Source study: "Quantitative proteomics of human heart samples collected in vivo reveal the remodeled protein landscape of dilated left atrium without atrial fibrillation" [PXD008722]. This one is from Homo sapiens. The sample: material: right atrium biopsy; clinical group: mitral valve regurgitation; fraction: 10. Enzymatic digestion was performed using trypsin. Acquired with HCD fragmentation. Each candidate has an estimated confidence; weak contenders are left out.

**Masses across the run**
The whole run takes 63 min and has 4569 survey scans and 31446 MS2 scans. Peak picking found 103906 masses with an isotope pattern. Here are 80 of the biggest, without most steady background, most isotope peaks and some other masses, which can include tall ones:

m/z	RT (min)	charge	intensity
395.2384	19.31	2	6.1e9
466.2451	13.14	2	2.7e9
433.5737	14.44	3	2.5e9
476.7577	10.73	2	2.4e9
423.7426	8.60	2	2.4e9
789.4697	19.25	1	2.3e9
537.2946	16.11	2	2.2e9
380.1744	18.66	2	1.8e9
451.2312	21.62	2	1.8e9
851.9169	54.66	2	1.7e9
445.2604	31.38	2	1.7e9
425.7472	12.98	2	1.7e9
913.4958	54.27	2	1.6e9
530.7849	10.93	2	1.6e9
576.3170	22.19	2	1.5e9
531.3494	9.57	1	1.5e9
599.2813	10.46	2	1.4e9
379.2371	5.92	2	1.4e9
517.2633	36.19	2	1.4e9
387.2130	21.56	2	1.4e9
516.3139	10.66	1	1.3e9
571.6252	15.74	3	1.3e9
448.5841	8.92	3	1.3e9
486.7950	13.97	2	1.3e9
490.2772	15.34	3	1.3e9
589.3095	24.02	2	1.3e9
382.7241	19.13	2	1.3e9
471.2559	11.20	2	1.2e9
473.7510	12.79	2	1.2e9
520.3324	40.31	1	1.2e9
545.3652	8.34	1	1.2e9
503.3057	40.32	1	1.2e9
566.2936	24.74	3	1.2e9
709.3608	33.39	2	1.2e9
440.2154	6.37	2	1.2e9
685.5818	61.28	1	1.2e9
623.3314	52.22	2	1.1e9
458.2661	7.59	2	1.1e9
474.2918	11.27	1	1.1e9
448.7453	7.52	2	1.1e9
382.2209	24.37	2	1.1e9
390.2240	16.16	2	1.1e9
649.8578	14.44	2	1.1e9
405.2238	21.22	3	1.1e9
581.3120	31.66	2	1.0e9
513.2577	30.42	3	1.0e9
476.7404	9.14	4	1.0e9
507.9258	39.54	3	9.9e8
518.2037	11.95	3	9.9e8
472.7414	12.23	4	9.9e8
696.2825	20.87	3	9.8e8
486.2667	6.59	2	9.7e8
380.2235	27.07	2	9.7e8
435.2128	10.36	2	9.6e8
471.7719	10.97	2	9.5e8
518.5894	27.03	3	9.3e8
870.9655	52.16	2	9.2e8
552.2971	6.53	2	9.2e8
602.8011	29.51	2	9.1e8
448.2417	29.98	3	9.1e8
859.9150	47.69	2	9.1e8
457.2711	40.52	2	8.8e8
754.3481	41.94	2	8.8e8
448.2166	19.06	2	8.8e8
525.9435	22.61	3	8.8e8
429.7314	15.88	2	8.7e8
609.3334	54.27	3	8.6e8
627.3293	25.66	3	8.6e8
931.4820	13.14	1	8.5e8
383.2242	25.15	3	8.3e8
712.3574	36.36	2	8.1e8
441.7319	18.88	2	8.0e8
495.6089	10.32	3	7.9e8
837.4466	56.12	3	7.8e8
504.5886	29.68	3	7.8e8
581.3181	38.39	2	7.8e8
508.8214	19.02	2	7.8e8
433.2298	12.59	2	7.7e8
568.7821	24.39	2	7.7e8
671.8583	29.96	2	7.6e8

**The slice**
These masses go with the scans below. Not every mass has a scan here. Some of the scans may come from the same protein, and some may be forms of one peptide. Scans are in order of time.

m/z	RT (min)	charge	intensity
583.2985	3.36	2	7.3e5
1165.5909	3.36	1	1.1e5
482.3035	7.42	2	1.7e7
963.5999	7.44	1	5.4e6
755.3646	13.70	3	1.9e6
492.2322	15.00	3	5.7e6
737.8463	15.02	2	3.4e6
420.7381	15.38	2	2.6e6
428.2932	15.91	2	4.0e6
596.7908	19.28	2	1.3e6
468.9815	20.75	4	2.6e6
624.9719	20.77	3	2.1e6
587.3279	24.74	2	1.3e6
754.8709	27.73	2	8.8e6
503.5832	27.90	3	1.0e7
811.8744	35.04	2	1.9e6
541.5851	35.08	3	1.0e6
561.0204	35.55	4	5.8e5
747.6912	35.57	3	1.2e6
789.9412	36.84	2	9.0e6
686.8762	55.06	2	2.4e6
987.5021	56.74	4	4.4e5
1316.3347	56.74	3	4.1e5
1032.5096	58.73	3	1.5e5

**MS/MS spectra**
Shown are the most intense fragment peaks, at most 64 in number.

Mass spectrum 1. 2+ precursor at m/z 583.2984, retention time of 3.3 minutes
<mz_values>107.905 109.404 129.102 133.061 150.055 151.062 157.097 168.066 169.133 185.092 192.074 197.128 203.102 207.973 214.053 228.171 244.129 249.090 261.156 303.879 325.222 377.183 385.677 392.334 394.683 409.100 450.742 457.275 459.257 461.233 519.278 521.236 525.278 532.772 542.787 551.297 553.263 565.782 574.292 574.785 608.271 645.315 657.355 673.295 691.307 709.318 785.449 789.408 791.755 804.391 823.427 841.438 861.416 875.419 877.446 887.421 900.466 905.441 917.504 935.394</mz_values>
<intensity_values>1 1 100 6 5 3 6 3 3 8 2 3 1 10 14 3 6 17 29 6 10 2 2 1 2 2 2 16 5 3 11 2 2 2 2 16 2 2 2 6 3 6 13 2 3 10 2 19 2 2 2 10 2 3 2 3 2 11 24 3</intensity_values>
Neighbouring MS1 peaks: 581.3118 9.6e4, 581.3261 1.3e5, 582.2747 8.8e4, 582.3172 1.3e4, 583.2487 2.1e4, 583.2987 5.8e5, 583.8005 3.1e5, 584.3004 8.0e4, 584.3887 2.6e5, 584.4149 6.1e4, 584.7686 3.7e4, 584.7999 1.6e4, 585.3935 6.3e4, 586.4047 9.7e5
Possible sequences:
1. TM[Oxidation]KGSSTPVKN (prob. 0.99)
Interpreted peaks: 133.061 is y1, 185.092 is b2-64, 244.129 is y2-17, 249.090 is b2, 261.156 is y2, 325.222 is internal PVK, 377.183 is b3, 394.683 is b8-18^2+, 450.742 is y9-17^2+, 457.275 is y4, 459.257 is y9^2+, 521.236 is b5, 532.772 is y10^2+, 551.297 is p-64^2+, 574.292 is p-18^2+, 574.785 is p-17^2+, 608.271 is b6, 645.315 is b7-64, 691.307 is b7-18, 709.318 is b7, 789.408 is y8, 841.438 is b9-64, 877.446 is a9, 887.421 is b9-18, 905.441 is b9, 917.504 is y9

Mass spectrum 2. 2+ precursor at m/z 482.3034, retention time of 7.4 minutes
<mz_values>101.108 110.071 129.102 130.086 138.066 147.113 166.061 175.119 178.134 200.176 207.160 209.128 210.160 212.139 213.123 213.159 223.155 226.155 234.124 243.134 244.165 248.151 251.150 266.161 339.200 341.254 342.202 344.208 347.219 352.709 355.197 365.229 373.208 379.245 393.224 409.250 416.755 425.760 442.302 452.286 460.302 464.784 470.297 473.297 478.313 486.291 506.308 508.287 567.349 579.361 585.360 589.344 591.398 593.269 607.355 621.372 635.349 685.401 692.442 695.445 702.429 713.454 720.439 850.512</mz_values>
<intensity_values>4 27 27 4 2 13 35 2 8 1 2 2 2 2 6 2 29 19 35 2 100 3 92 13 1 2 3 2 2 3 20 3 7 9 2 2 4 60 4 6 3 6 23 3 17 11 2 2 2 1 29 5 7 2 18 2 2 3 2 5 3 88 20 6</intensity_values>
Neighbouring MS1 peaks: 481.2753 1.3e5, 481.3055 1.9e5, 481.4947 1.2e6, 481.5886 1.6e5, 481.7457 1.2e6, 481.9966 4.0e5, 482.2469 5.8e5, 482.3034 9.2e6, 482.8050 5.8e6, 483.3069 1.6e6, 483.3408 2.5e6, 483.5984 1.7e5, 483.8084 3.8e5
Possible sequences:
1. LHKVIEPK (prob. 0.99)
Interpreted peaks: 101.108 is imm(K), 110.071 is imm(H), 129.102 is y1-18, 130.086 is y1-17, 147.113 is y1, 213.159 is internal VI, 223.155 is a2, 226.155 is y2-18, 243.134 is internal IE, 244.165 is y2, 251.150 is b2, 266.161 is internal HK, 341.254 is internal KVI, 342.202 is internal VIE, 355.197 is y3-18, 365.229 is internal HKV, 373.208 is y3, 379.245 is b3, 409.250 is b7^2+, 416.755 is y7-18^2+, 425.760 is y7^2+, 460.302 is b4-18, 470.297 is internal KVIE, 473.297 is p-18^2+, 478.313 is b4, 486.291 is y4, 567.349 is y5-18, 585.360 is y5, 591.398 is b5, 692.442 is a6, 695.445 is y6-18, 702.429 is b6-18, 713.454 is y6, 720.439 is b6, 850.512 is y7

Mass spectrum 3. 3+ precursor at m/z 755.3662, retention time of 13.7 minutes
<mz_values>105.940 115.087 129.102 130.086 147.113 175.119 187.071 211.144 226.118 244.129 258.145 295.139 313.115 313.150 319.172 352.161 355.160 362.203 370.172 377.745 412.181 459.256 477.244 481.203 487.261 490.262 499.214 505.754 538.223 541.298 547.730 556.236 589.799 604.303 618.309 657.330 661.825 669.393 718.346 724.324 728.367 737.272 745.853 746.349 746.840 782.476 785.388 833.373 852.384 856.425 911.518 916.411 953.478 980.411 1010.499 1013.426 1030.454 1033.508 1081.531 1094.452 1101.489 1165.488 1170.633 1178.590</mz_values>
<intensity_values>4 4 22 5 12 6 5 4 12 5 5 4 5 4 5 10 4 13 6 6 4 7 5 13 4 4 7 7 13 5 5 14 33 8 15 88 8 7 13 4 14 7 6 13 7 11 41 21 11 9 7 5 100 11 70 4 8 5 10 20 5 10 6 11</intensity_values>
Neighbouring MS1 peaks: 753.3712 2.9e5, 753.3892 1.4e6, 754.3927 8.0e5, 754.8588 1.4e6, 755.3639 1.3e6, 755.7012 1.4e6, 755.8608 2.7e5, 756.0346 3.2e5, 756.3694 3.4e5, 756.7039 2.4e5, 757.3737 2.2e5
Possible sequences:
1. DKKSPLIESTANM[Oxidation]DNNQSQK (prob. 0.99)
Interpreted peaks: 129.102 is y1-18, 130.086 is y1-17, 147.113 is y1, 226.118 is b2-18, 244.129 is b2, 258.145 is y2-17, 362.203 is y3, 459.256 is b4, 490.262 is y4, 541.298 is b10-18^2+, 547.730 is y9^2+, 604.303 is y5, 669.393 is b6, 718.346 is y6, 782.476 is b7, 833.373 is y7, 911.518 is b8, 916.411 is y8-64, 980.411 is y8, 1030.454 is y9-64, 1094.452 is y9, 1101.489 is y10-64, 1165.488 is y10, 1170.633 is b11

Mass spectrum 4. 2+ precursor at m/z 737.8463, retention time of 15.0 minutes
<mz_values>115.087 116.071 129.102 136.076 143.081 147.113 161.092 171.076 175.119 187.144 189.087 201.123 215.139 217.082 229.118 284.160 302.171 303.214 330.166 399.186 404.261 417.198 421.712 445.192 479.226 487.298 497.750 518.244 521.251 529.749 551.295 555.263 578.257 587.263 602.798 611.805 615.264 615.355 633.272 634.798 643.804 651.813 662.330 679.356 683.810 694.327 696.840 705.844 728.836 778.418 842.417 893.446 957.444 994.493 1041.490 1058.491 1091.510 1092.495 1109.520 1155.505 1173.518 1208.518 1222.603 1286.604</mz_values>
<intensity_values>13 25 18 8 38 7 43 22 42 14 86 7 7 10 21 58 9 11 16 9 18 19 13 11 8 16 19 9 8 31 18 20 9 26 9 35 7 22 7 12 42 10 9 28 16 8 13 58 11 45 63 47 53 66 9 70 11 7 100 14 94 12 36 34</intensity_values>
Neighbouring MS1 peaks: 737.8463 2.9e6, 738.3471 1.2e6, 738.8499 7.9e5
Possible sequences:
1. STLDTDYQM[Oxidation]TKR (prob. 0.99)
Interpreted peaks: 136.076 is imm(Y), 161.092 is a2, 171.076 is b2-18, 175.119 is y1, 187.144 is internal TL-28, 189.087 is b2, 201.123 is internal LD-28, 215.139 is internal TL, 217.082 is internal DT, 229.118 is internal LD, 284.160 is b3-18, 302.171 is b3, 303.214 is y2, 330.166 is internal TLD, 399.186 is b4-18, 404.261 is y3, 417.198 is b4, 421.712 is y6^2+, 445.192 is internal LDTD, 479.226 is y7^2+, 487.298 is y4-64, 497.750 is y8-64^2+, 518.244 is b5, 529.749 is y8^2+, 551.295 is y4, 555.263 is y9-64^2+, 578.257 is y9-18^2+, 587.263 is y9^2+, 611.805 is y10-64^2+, 615.264 is b6-18, 615.355 is y5-64, 633.272 is b6, 634.798 is y10-18^2+, 643.804 is y10^2+, 662.330 is y5-17, 679.356 is y5, 694.327 is y11^2+, 705.844 is p-64^2+, 728.836 is p-18^2+, 778.418 is y6-64, 842.417 is y6, 893.446 is y7-64, 957.444 is y7, 994.493 is y8-64, 1058.491 is y8, 1109.520 is y9-64, 1155.505 is y9-18, 1173.518 is y9, 1222.603 is y10-64, 1286.604 is y10

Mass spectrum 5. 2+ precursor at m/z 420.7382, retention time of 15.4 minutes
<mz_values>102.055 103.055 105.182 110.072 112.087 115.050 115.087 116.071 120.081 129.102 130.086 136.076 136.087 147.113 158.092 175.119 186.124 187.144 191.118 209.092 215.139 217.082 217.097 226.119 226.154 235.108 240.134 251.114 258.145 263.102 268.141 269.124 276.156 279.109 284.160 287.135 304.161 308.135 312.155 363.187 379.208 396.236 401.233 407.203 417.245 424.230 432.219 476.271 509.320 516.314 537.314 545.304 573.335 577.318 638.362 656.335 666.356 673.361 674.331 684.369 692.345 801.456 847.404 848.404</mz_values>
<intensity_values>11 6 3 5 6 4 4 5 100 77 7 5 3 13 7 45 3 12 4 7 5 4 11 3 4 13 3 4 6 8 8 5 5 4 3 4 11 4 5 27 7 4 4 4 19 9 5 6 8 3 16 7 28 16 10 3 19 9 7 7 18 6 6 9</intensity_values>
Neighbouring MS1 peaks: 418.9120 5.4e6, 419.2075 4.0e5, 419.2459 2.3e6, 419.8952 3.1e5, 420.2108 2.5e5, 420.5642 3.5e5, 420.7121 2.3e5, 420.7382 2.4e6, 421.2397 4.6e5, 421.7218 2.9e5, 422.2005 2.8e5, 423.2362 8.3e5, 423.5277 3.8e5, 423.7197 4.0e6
Possible sequences:
1. [Gln->pyro-Glu]-QRGVLER (prob. 0.99)
Interpreted peaks: 102.055 is imm(E), 112.087 is imm(R-17), 158.092 is y1-17, 175.119 is y1, 251.114 is b2-17, 268.141 is b2, 287.135 is y2-17, 304.161 is y2, 308.135 is b3-17, 396.236 is a4, 407.203 is b4-17, 417.245 is y3, 424.230 is b4, 509.320 is a5, 516.314 is y4, 537.314 is b5, 573.335 is y5, 638.362 is a6, 666.356 is b6

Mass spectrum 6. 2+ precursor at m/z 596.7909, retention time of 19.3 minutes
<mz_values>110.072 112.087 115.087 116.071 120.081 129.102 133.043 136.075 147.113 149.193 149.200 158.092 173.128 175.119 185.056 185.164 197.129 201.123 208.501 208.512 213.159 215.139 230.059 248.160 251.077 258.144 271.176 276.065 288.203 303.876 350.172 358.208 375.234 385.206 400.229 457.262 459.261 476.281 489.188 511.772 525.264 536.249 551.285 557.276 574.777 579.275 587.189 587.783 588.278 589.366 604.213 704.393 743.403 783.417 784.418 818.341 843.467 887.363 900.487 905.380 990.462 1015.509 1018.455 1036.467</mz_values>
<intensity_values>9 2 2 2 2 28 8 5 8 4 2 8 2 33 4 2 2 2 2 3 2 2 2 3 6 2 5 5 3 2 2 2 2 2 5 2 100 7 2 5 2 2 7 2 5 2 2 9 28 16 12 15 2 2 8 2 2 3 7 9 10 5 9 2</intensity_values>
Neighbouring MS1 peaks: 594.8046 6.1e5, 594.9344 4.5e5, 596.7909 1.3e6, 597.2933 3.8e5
Possible sequences:
1. C[Carbamidomethyl]DGRDLTSLR (prob. 0.99)
Interpreted peaks: 112.087 is imm(R-17), 133.043 is a1, 158.092 is y1-17, 173.128 is internal SL-28, 175.119 is y1, 197.129 is internal LT-18, 201.123 is internal SL, 215.139 is internal LT, 271.176 is y2-17, 276.065 is b2, 288.203 is y2, 358.208 is y3-17, 375.234 is y3, 459.261 is y8^2+, 476.281 is y4, 489.188 is b4, 587.189 is b5-17, 587.783 is p-18^2+, 588.278 is p-17^2+, 589.366 is y5, 604.213 is b5, 704.393 is y6, 818.341 is b7, 843.467 is y7-17, 887.363 is b8-18, 900.487 is y8-17, 905.380 is b8, 990.462 is a9, 1015.509 is y9-17, 1018.455 is b9

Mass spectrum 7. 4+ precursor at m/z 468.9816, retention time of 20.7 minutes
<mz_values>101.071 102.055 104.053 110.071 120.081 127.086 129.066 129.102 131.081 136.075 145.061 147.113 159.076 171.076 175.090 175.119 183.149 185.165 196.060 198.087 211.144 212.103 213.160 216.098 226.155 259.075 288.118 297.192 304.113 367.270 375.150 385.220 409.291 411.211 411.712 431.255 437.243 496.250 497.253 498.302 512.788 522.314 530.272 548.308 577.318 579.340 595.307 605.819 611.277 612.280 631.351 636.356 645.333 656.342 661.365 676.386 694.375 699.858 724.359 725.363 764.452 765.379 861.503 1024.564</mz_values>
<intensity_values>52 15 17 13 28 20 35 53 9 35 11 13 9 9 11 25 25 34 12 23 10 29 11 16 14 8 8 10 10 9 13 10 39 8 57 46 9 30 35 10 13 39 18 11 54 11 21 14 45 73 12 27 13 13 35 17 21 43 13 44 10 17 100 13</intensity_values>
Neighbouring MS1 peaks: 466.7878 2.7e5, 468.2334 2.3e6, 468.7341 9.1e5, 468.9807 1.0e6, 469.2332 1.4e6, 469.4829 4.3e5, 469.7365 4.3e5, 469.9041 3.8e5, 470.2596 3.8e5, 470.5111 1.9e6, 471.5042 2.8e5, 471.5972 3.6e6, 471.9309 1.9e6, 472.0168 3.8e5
Possible sequences:
1. GAGSAMSTDAYPKNPHLR (prob. 0.99)
Interpreted peaks: 101.071 is a2, 104.053 is imm(M), 110.071 is imm(H), 129.066 is b2, 136.075 is imm(Y), 175.119 is y1, 198.087 is internal AGS-18, 216.098 is internal AGS, 288.118 is internal TDA, 304.113 is internal STD, 375.150 is internal STDA, 431.255 is y7^2+, 512.788 is y8^2+, 522.314 is y4, 548.308 is y9^2+, 605.819 is y10^2+, 636.356 is y5, 656.342 is y11^2+, 699.858 is y12^2+, 764.452 is y6, 765.379 is y13^2+, 861.503 is y7, 1024.564 is y8
Apparently also in the isolation window: GGPLDGTYR/2 at m/z 468.23, with 212.103 is b3, 496.250 is y4, 611.277 is y5, 724.359 is y6

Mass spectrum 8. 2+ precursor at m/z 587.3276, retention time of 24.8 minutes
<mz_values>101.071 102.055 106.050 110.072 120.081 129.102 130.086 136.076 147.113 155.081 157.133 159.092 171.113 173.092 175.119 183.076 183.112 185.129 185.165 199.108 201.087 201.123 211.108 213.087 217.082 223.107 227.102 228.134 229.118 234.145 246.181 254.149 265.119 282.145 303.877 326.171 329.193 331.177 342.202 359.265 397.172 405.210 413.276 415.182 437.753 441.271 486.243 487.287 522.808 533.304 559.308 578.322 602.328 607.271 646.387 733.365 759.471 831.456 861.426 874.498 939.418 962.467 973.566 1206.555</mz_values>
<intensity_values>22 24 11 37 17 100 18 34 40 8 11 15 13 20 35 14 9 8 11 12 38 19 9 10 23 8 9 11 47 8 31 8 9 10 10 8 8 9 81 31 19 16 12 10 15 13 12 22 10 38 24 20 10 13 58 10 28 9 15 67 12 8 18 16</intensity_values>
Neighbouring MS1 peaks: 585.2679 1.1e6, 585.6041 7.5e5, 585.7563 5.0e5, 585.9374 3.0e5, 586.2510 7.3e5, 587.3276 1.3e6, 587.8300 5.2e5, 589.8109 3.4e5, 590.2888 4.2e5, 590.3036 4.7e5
Possible sequences:
1. EAVDILKTER (prob. 0.99)
Interpreted peaks: 102.055 is a1, 173.092 is a2, 175.119 is y1, 183.076 is b2-18, 201.087 is b2, 282.145 is b3-18, 342.202 is internal DIL, 397.172 is b4-18, 405.210 is y3, 415.182 is b4, 437.753 is y7^2+, 441.271 is internal VDIL, 487.287 is y8^2+, 522.808 is y9^2+, 533.304 is y4, 578.322 is p-18^2+, 646.387 is y5, 759.471 is y6, 874.498 is y7, 973.566 is y8

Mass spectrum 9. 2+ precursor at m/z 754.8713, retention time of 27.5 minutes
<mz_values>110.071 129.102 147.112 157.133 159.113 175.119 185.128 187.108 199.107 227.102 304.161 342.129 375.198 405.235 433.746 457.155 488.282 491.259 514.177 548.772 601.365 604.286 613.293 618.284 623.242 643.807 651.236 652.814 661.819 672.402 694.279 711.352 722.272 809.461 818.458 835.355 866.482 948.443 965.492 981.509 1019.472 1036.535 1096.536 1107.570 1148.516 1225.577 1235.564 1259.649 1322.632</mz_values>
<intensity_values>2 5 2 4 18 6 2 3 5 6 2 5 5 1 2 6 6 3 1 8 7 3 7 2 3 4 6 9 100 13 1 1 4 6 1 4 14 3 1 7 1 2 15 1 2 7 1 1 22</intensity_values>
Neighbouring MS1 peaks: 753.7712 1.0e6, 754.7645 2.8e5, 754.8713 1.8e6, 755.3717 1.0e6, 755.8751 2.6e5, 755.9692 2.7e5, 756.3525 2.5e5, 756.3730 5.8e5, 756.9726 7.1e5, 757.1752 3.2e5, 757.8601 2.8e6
Possible sequences:
1. SVPEDDGHALLAER (prob. 0.99)
Interpreted peaks: 110.071 is imm(H), 157.133 is internal AL-28, 159.113 is a2, 175.119 is y1, 185.128 is internal AL, 187.108 is b2, 199.107 is internal PE-28, 227.102 is internal PE, 304.161 is y2, 342.129 is internal PED, 375.198 is y3, 405.235 is y7^2+, 433.746 is y8^2+, 457.155 is internal PEDD, 488.282 is y4, 491.259 is y9^2+, 514.177 is internal PEDDG, 548.772 is y10^2+, 601.365 is y5, 604.286 is y11-18^2+, 613.293 is y11^2+, 651.236 is internal PEDDGH, 652.814 is y12-18^2+, 661.819 is y12^2+, 672.402 is y6, 711.352 is y13^2+, 809.461 is y7, 866.482 is y8, 981.509 is y9, 1096.536 is y10, 1225.577 is y11, 1322.632 is y12

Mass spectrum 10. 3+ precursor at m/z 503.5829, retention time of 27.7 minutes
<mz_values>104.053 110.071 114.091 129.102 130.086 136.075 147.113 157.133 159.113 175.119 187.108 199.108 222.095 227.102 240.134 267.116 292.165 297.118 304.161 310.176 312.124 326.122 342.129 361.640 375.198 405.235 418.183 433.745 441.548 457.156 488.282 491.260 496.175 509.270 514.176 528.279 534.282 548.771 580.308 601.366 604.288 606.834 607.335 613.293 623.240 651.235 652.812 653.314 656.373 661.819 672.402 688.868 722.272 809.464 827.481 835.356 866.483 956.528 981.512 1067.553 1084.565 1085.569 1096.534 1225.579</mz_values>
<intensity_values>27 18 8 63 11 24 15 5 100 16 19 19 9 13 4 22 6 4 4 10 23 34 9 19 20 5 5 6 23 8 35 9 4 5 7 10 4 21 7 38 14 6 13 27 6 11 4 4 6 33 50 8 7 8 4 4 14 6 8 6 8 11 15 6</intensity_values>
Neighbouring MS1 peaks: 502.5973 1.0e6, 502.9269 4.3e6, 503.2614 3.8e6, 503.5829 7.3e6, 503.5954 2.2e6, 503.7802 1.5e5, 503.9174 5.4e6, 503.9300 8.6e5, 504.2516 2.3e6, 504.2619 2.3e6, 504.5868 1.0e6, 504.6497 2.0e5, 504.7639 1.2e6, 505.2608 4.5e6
The same neutral mass as scan 9, in a different charge state and at about the same time. Shared peaks include scan 9's y8^2+, y9, y9^2+, y10, y10^2+, y11, y11^2+ and y12^2+.
Possible sequences:
1. SVPEDDGHALLAER (prob. 0.99)
Interpreted peaks: 110.071 is imm(H), 159.113 is a2, 175.119 is y1, 187.108 is b2, 199.108 is internal PE-28, 227.102 is internal PE, 304.161 is y2, 342.129 is internal PED, 375.198 is y3, 405.235 is y7^2+, 433.745 is y8^2+, 441.548 is y12^3+, 457.156 is internal PEDD, 488.282 is y4, 491.260 is y9^2+, 514.176 is internal PEDDG, 548.771 is y10^2+, 601.366 is y5, 604.288 is y11-18^2+, 613.293 is y11^2+, 651.235 is internal PEDDGH, 652.812 is y12-18^2+, 653.314 is y12-18^2+ isotope, 661.819 is y12^2+, 672.402 is y6, 809.464 is y7, 866.483 is y8, 981.512 is y9, 1096.534 is y10, 1225.579 is y11

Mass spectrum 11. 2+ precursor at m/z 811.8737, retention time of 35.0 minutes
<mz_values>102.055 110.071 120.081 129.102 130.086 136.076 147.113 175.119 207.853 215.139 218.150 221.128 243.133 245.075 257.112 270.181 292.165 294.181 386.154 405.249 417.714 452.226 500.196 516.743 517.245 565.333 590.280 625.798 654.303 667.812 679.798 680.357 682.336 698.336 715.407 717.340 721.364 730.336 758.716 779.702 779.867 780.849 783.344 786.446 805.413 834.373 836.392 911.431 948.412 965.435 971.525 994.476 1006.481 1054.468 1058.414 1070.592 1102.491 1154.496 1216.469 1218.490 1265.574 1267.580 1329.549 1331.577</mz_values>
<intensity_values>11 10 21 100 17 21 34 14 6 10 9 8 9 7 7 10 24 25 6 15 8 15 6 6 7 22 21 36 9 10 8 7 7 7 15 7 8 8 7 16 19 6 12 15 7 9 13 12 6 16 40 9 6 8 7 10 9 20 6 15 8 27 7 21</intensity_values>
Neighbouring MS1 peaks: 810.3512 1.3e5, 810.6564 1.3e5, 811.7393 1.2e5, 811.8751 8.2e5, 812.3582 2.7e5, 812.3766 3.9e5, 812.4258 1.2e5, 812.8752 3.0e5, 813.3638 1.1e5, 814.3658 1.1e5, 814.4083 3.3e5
Possible sequences:
1. YKLC[Carbamidomethyl]M[Oxidation]C[Carbamidomethyl]ADGTLFK (prob. 0.99)
Interpreted peaks: 120.081 is imm(F), 129.102 is y1-18, 130.086 is y1-17, 136.076 is imm(Y), 147.113 is y1, 292.165 is b2, 294.181 is y2, 405.249 is b3, 565.333 is y5, 680.357 is y6, 698.336 is y12-64^2+, 730.336 is y12^2+, 779.867 is p-64^2+, 911.431 is y8, 1058.414 is b8, 1154.496 is y10-64, 1216.469 is b10, 1218.490 is y10, 1267.580 is y11-64, 1329.549 is b11, 1331.577 is y11

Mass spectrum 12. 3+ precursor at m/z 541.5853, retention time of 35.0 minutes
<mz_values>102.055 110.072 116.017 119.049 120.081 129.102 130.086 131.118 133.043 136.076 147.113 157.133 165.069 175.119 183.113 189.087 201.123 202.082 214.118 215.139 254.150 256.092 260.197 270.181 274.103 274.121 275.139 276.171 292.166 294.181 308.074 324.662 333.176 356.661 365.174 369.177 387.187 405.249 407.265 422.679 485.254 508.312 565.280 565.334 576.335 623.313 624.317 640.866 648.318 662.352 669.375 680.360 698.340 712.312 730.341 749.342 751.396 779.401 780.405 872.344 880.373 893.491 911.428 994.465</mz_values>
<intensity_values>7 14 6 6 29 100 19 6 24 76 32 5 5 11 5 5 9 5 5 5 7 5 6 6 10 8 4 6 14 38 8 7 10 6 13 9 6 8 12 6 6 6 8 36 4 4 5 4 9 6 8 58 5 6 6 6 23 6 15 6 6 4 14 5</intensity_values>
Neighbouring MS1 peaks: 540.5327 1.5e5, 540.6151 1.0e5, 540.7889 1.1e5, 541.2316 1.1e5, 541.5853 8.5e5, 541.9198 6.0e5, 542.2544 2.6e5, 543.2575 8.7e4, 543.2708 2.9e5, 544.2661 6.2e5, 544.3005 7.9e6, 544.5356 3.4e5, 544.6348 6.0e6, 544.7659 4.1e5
The same neutral mass as scan 11, at another charge and at about the same time. Recurring here: scan 11's b2, b3, y1, y2, y5, y6, y8 and y12^2+.
Possible sequences:
1. YKLC[Carbamidomethyl]M[Oxidation]C[Carbamidomethyl]ADGTLFK (prob. 0.99)
Interpreted peaks: 120.081 is imm(F), 129.102 is y1-18, 130.086 is y1-17, 133.043 is imm(C(cam)), 136.076 is imm(Y), 147.113 is y1, 215.139 is internal TL, 256.092 is internal DGT-18, 274.103 is internal DGT, 274.121 is internal LC[Carbamidomethyl], 275.139 is b2-17, 276.171 is y2-18, 292.166 is b2, 294.181 is y2, 308.074 is internal C[Carbamidomethyl]M[Oxidation], 356.661 is b5^2+, 387.187 is internal DGTL, 405.249 is b3, 407.265 is y3, 508.312 is y4, 565.280 is b4, 565.334 is y5, 648.318 is b5-64, 662.352 is y6-18, 680.360 is y6, 698.340 is y12-64^2+, 712.312 is b5, 730.341 is y12^2+, 751.396 is y7, 872.344 is b6, 911.428 is y8, 994.465 is y9-64

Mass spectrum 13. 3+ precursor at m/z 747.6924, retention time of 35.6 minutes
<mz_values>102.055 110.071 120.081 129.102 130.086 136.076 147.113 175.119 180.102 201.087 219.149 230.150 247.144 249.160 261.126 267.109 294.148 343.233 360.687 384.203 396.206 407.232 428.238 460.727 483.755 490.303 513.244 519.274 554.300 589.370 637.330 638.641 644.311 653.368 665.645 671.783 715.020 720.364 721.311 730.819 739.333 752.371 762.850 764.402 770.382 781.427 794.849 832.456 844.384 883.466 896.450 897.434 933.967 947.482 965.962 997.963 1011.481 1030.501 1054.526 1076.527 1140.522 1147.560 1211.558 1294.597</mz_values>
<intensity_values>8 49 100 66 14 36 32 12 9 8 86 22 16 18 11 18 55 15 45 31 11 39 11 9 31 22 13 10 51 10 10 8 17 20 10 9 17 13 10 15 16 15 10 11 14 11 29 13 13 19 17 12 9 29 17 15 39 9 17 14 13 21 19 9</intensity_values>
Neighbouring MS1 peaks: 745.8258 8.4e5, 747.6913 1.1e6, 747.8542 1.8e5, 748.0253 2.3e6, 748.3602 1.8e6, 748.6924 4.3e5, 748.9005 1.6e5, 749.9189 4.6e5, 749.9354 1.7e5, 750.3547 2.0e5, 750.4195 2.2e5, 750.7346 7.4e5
Possible sequences:
1. FVHEKEIM[Oxidation]AEDDQVFLM[Oxidation]K (prob. 0.99)
Interpreted peaks: 102.055 is imm(E), 110.071 is imm(H), 120.081 is imm(F), 129.102 is y1-18, 130.086 is y1-17, 147.113 is y1, 201.087 is internal AE, 219.149 is a2, 230.150 is y2-64, 247.144 is b2, 261.126 is internal IM[Oxidation], 267.109 is internal HE, 294.148 is y2, 343.233 is y3-64, 384.203 is b3, 407.232 is y3, 490.303 is y4-64, 513.244 is b4, 554.300 is y4, 589.370 is y5-64, 653.368 is y5, 665.645 is y16^3+, 730.819 is b12^2+, 752.371 is b6-18, 764.402 is y6-17, 770.382 is b6, 781.427 is y6, 794.849 is b13^2+, 832.456 is y7-64, 844.384 is b14^2+, 883.466 is b7, 896.450 is y7, 947.482 is y8-64, 965.962 is y16-64^2+, 997.963 is y16^2+, 1011.481 is y8, 1030.501 is b8, 1076.527 is y9-64, 1140.522 is y9, 1147.560 is y10-64, 1211.558 is y10, 1294.597 is y11-64

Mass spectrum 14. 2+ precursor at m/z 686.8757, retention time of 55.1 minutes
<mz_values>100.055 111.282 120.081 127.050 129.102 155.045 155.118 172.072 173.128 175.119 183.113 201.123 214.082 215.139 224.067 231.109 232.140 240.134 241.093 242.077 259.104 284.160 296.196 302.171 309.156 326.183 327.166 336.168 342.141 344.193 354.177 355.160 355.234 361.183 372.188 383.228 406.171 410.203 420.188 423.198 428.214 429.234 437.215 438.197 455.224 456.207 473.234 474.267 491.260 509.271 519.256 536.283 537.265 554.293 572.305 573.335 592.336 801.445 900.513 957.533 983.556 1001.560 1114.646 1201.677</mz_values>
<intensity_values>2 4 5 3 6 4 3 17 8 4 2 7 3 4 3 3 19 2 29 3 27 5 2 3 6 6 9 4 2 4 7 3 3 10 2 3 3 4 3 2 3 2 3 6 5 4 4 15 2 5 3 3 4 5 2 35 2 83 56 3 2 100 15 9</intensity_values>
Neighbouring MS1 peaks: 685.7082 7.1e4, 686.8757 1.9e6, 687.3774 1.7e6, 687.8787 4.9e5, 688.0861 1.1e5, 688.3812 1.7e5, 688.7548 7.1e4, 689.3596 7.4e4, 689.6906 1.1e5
Possible sequences:
1. GNSLTVLDVLEGR (prob. 0.99)
Interpreted peaks: 155.045 is b2-17, 172.072 is b2, 173.128 is internal SL-28, 175.119 is y1, 183.113 is internal SL-18, 201.123 is internal SL, 215.139 is internal LT, 231.109 is a3, 232.140 is y2, 241.093 is b3-18, 242.077 is b3-17, 259.104 is b3, 284.160 is internal SLT-18, 302.171 is internal SLT, 336.168 is y6-17^2+, 344.193 is a4, 354.177 is b4-18, 355.160 is b4-17, 361.183 is y3, 372.188 is b4, 429.234 is internal TVLD, 455.224 is b5-18, 456.207 is b5-17, 473.234 is b5, 474.267 is y4, 554.293 is b6-18, 572.305 is b6, 573.335 is y5, 592.336 is y11-18^2+, 801.445 is y7, 900.513 is y8, 983.556 is y9-18, 1001.560 is y9, 1114.646 is y10, 1201.677 is y11

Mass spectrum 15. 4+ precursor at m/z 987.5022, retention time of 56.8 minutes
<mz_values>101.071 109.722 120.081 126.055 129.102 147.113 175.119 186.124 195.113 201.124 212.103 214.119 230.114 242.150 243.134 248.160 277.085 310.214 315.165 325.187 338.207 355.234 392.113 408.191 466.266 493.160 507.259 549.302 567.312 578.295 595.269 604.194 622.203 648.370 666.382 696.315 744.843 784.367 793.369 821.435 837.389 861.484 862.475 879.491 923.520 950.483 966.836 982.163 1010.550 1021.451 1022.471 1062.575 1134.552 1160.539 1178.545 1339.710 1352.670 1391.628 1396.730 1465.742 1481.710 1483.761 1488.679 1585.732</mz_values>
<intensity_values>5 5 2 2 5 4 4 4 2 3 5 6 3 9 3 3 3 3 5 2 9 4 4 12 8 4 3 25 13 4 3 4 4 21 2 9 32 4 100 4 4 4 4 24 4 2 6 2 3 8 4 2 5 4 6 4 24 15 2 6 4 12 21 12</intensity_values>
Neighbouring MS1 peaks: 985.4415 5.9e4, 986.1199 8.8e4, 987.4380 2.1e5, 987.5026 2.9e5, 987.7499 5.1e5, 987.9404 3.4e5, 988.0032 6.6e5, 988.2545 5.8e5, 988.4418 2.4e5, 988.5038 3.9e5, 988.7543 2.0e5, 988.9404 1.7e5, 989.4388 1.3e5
Possible sequences:
1. [Gln->pyro-Glu]-QLLQTVNVPIIDGAKEVSSLEGSPPPC[Carbamidomethyl]LGQEEAVC[Carbamidomethyl]TK (prob. 0.90)
Interpreted peaks: 101.071 is imm(Q), 129.102 is y1-18, 147.113 is y1, 186.124 is internal VN-28, 195.113 is internal PP, 201.124 is internal TV, 212.103 is internal QT-18, 214.119 is internal VN, 230.114 is internal QT, 242.150 is internal LQ, 243.134 is internal LE, 248.160 is y2, 310.214 is a3, 315.165 is internal TVN, 338.207 is b3, 355.234 is internal LLQ, 408.191 is y3, 466.266 is b4, 507.259 is y4, 549.302 is b5-18, 567.312 is b5, 578.295 is y5, 648.370 is b6-18, 666.382 is b6, 696.315 is y12^2+, 744.843 is y13^2+, 784.367 is y14-18^2+, 793.369 is y14^2+, 861.484 is b8-18, 879.491 is b8, 1021.451 is y9, 1134.552 is y10, 1178.545 is y22-18^2+, 1391.628 is y12, 1483.761 is b29-17^2+, 1488.679 is y13, 1585.732 is y14
Apparently also in the isolation window: M[Oxidation]EDTEPFSAELLSAMMR/2 at m/z 987.44, with 175.119 is y1, 277.085 is b2, 392.113 is b3, 493.160 is b4, 595.269 is y5, 622.203 is b5, 821.435 is y7, 950.483 is y8, 1352.670 is y12, 1481.710 is y13

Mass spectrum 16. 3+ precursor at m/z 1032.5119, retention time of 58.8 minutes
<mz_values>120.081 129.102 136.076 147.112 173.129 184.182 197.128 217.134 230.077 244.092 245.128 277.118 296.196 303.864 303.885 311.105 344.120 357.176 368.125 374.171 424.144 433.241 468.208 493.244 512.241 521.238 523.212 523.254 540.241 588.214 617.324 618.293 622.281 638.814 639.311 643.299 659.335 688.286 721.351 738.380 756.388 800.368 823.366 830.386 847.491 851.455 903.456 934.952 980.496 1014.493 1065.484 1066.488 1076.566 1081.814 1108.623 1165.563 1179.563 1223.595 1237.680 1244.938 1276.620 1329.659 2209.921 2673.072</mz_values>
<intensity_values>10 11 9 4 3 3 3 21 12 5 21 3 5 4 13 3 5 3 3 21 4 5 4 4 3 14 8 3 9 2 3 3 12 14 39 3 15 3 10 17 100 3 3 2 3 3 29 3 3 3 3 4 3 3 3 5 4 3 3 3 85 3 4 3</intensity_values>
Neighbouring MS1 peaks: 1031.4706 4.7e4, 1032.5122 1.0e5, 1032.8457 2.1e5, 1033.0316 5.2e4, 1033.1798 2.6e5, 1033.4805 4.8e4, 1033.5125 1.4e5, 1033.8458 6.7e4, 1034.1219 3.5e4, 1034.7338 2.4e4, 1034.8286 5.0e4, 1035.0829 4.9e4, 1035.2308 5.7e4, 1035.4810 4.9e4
Possible sequences: unidentified

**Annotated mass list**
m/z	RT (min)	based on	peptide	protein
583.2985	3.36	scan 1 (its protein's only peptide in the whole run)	TM[Oxidation]KGSSTPVKN	DCTN6 (rests on one peptide)
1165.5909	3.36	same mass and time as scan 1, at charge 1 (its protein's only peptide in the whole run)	TM[Oxidation]KGSSTPVKN	DCTN6 (rests on one peptide)
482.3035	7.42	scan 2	LHKVIEPK	SELENBP1
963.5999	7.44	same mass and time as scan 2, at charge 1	LHKVIEPK	SELENBP1
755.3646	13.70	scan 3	DKKSPLIESTANM[Oxidation]DNNQSQK	PPP1R12A
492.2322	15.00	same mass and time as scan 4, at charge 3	STLDTDYQM[Oxidation]TKR	ADA
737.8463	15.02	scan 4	STLDTDYQM[Oxidation]TKR	ADA
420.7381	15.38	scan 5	[Gln->pyro-Glu]-QRGVLER	SNAP29
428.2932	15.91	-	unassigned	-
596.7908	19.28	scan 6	C[Carbamidomethyl]DGRDLTSLR	PNPT1
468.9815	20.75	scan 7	GAGSAMSTDAYPKNPHLR	SNAP29
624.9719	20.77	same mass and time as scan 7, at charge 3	GAGSAMSTDAYPKNPHLR	SNAP29
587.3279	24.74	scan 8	EAVDILKTER	ADA
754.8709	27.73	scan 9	SVPEDDGHALLAER	AKAP12
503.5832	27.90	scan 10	SVPEDDGHALLAER	AKAP12
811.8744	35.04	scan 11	YKLC[Carbamidomethyl]M[Oxidation]C[Carbamidomethyl]ADGTLFK	SGCB
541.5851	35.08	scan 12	YKLC[Carbamidomethyl]M[Oxidation]C[Carbamidomethyl]ADGTLFK	SGCB
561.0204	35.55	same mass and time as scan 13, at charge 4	FVHEKEIM[Oxidation]AEDDQVFLM[Oxidation]K	DYNC1LI1
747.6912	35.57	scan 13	FVHEKEIM[Oxidation]AEDDQVFLM[Oxidation]K	DYNC1LI1
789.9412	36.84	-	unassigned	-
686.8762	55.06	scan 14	GNSLTVLDVLEGR	VWA8
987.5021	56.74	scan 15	[Gln->pyro-Glu]-QLLQTVNVPIIDGAKEVSSLEGSPPPC[Carbamidomethyl]LGQEEAVC[Carbamidomethyl]TK	AKAP12
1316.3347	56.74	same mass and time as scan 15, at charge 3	[Gln->pyro-Glu]-QLLQTVNVPIIDGAKEVSSLEGSPPPC[Carbamidomethyl]LGQEEAVC[Carbamidomethyl]TK	AKAP12
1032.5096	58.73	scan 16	unassigned	-

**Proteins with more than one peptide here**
- Scans 4 and 8: 2 peptides of Adenosine deaminase (ADA, P00813). These scans cover residues 226-235 and 302-313 of its 363 residues.
- Scans 5 and 7: 2 peptides of Synaptosomal-associated protein 29 (SNAP29, O95721). These scans cover residues 84-90 and 179-196 of its 258 residues.
- Scans 9, 10 and 15: 2 peptides of A-kinase anchor protein 12 (AKAP12, Q02952). These scans cover residues 1373-1409 and 1674-1687 of its 1782 residues.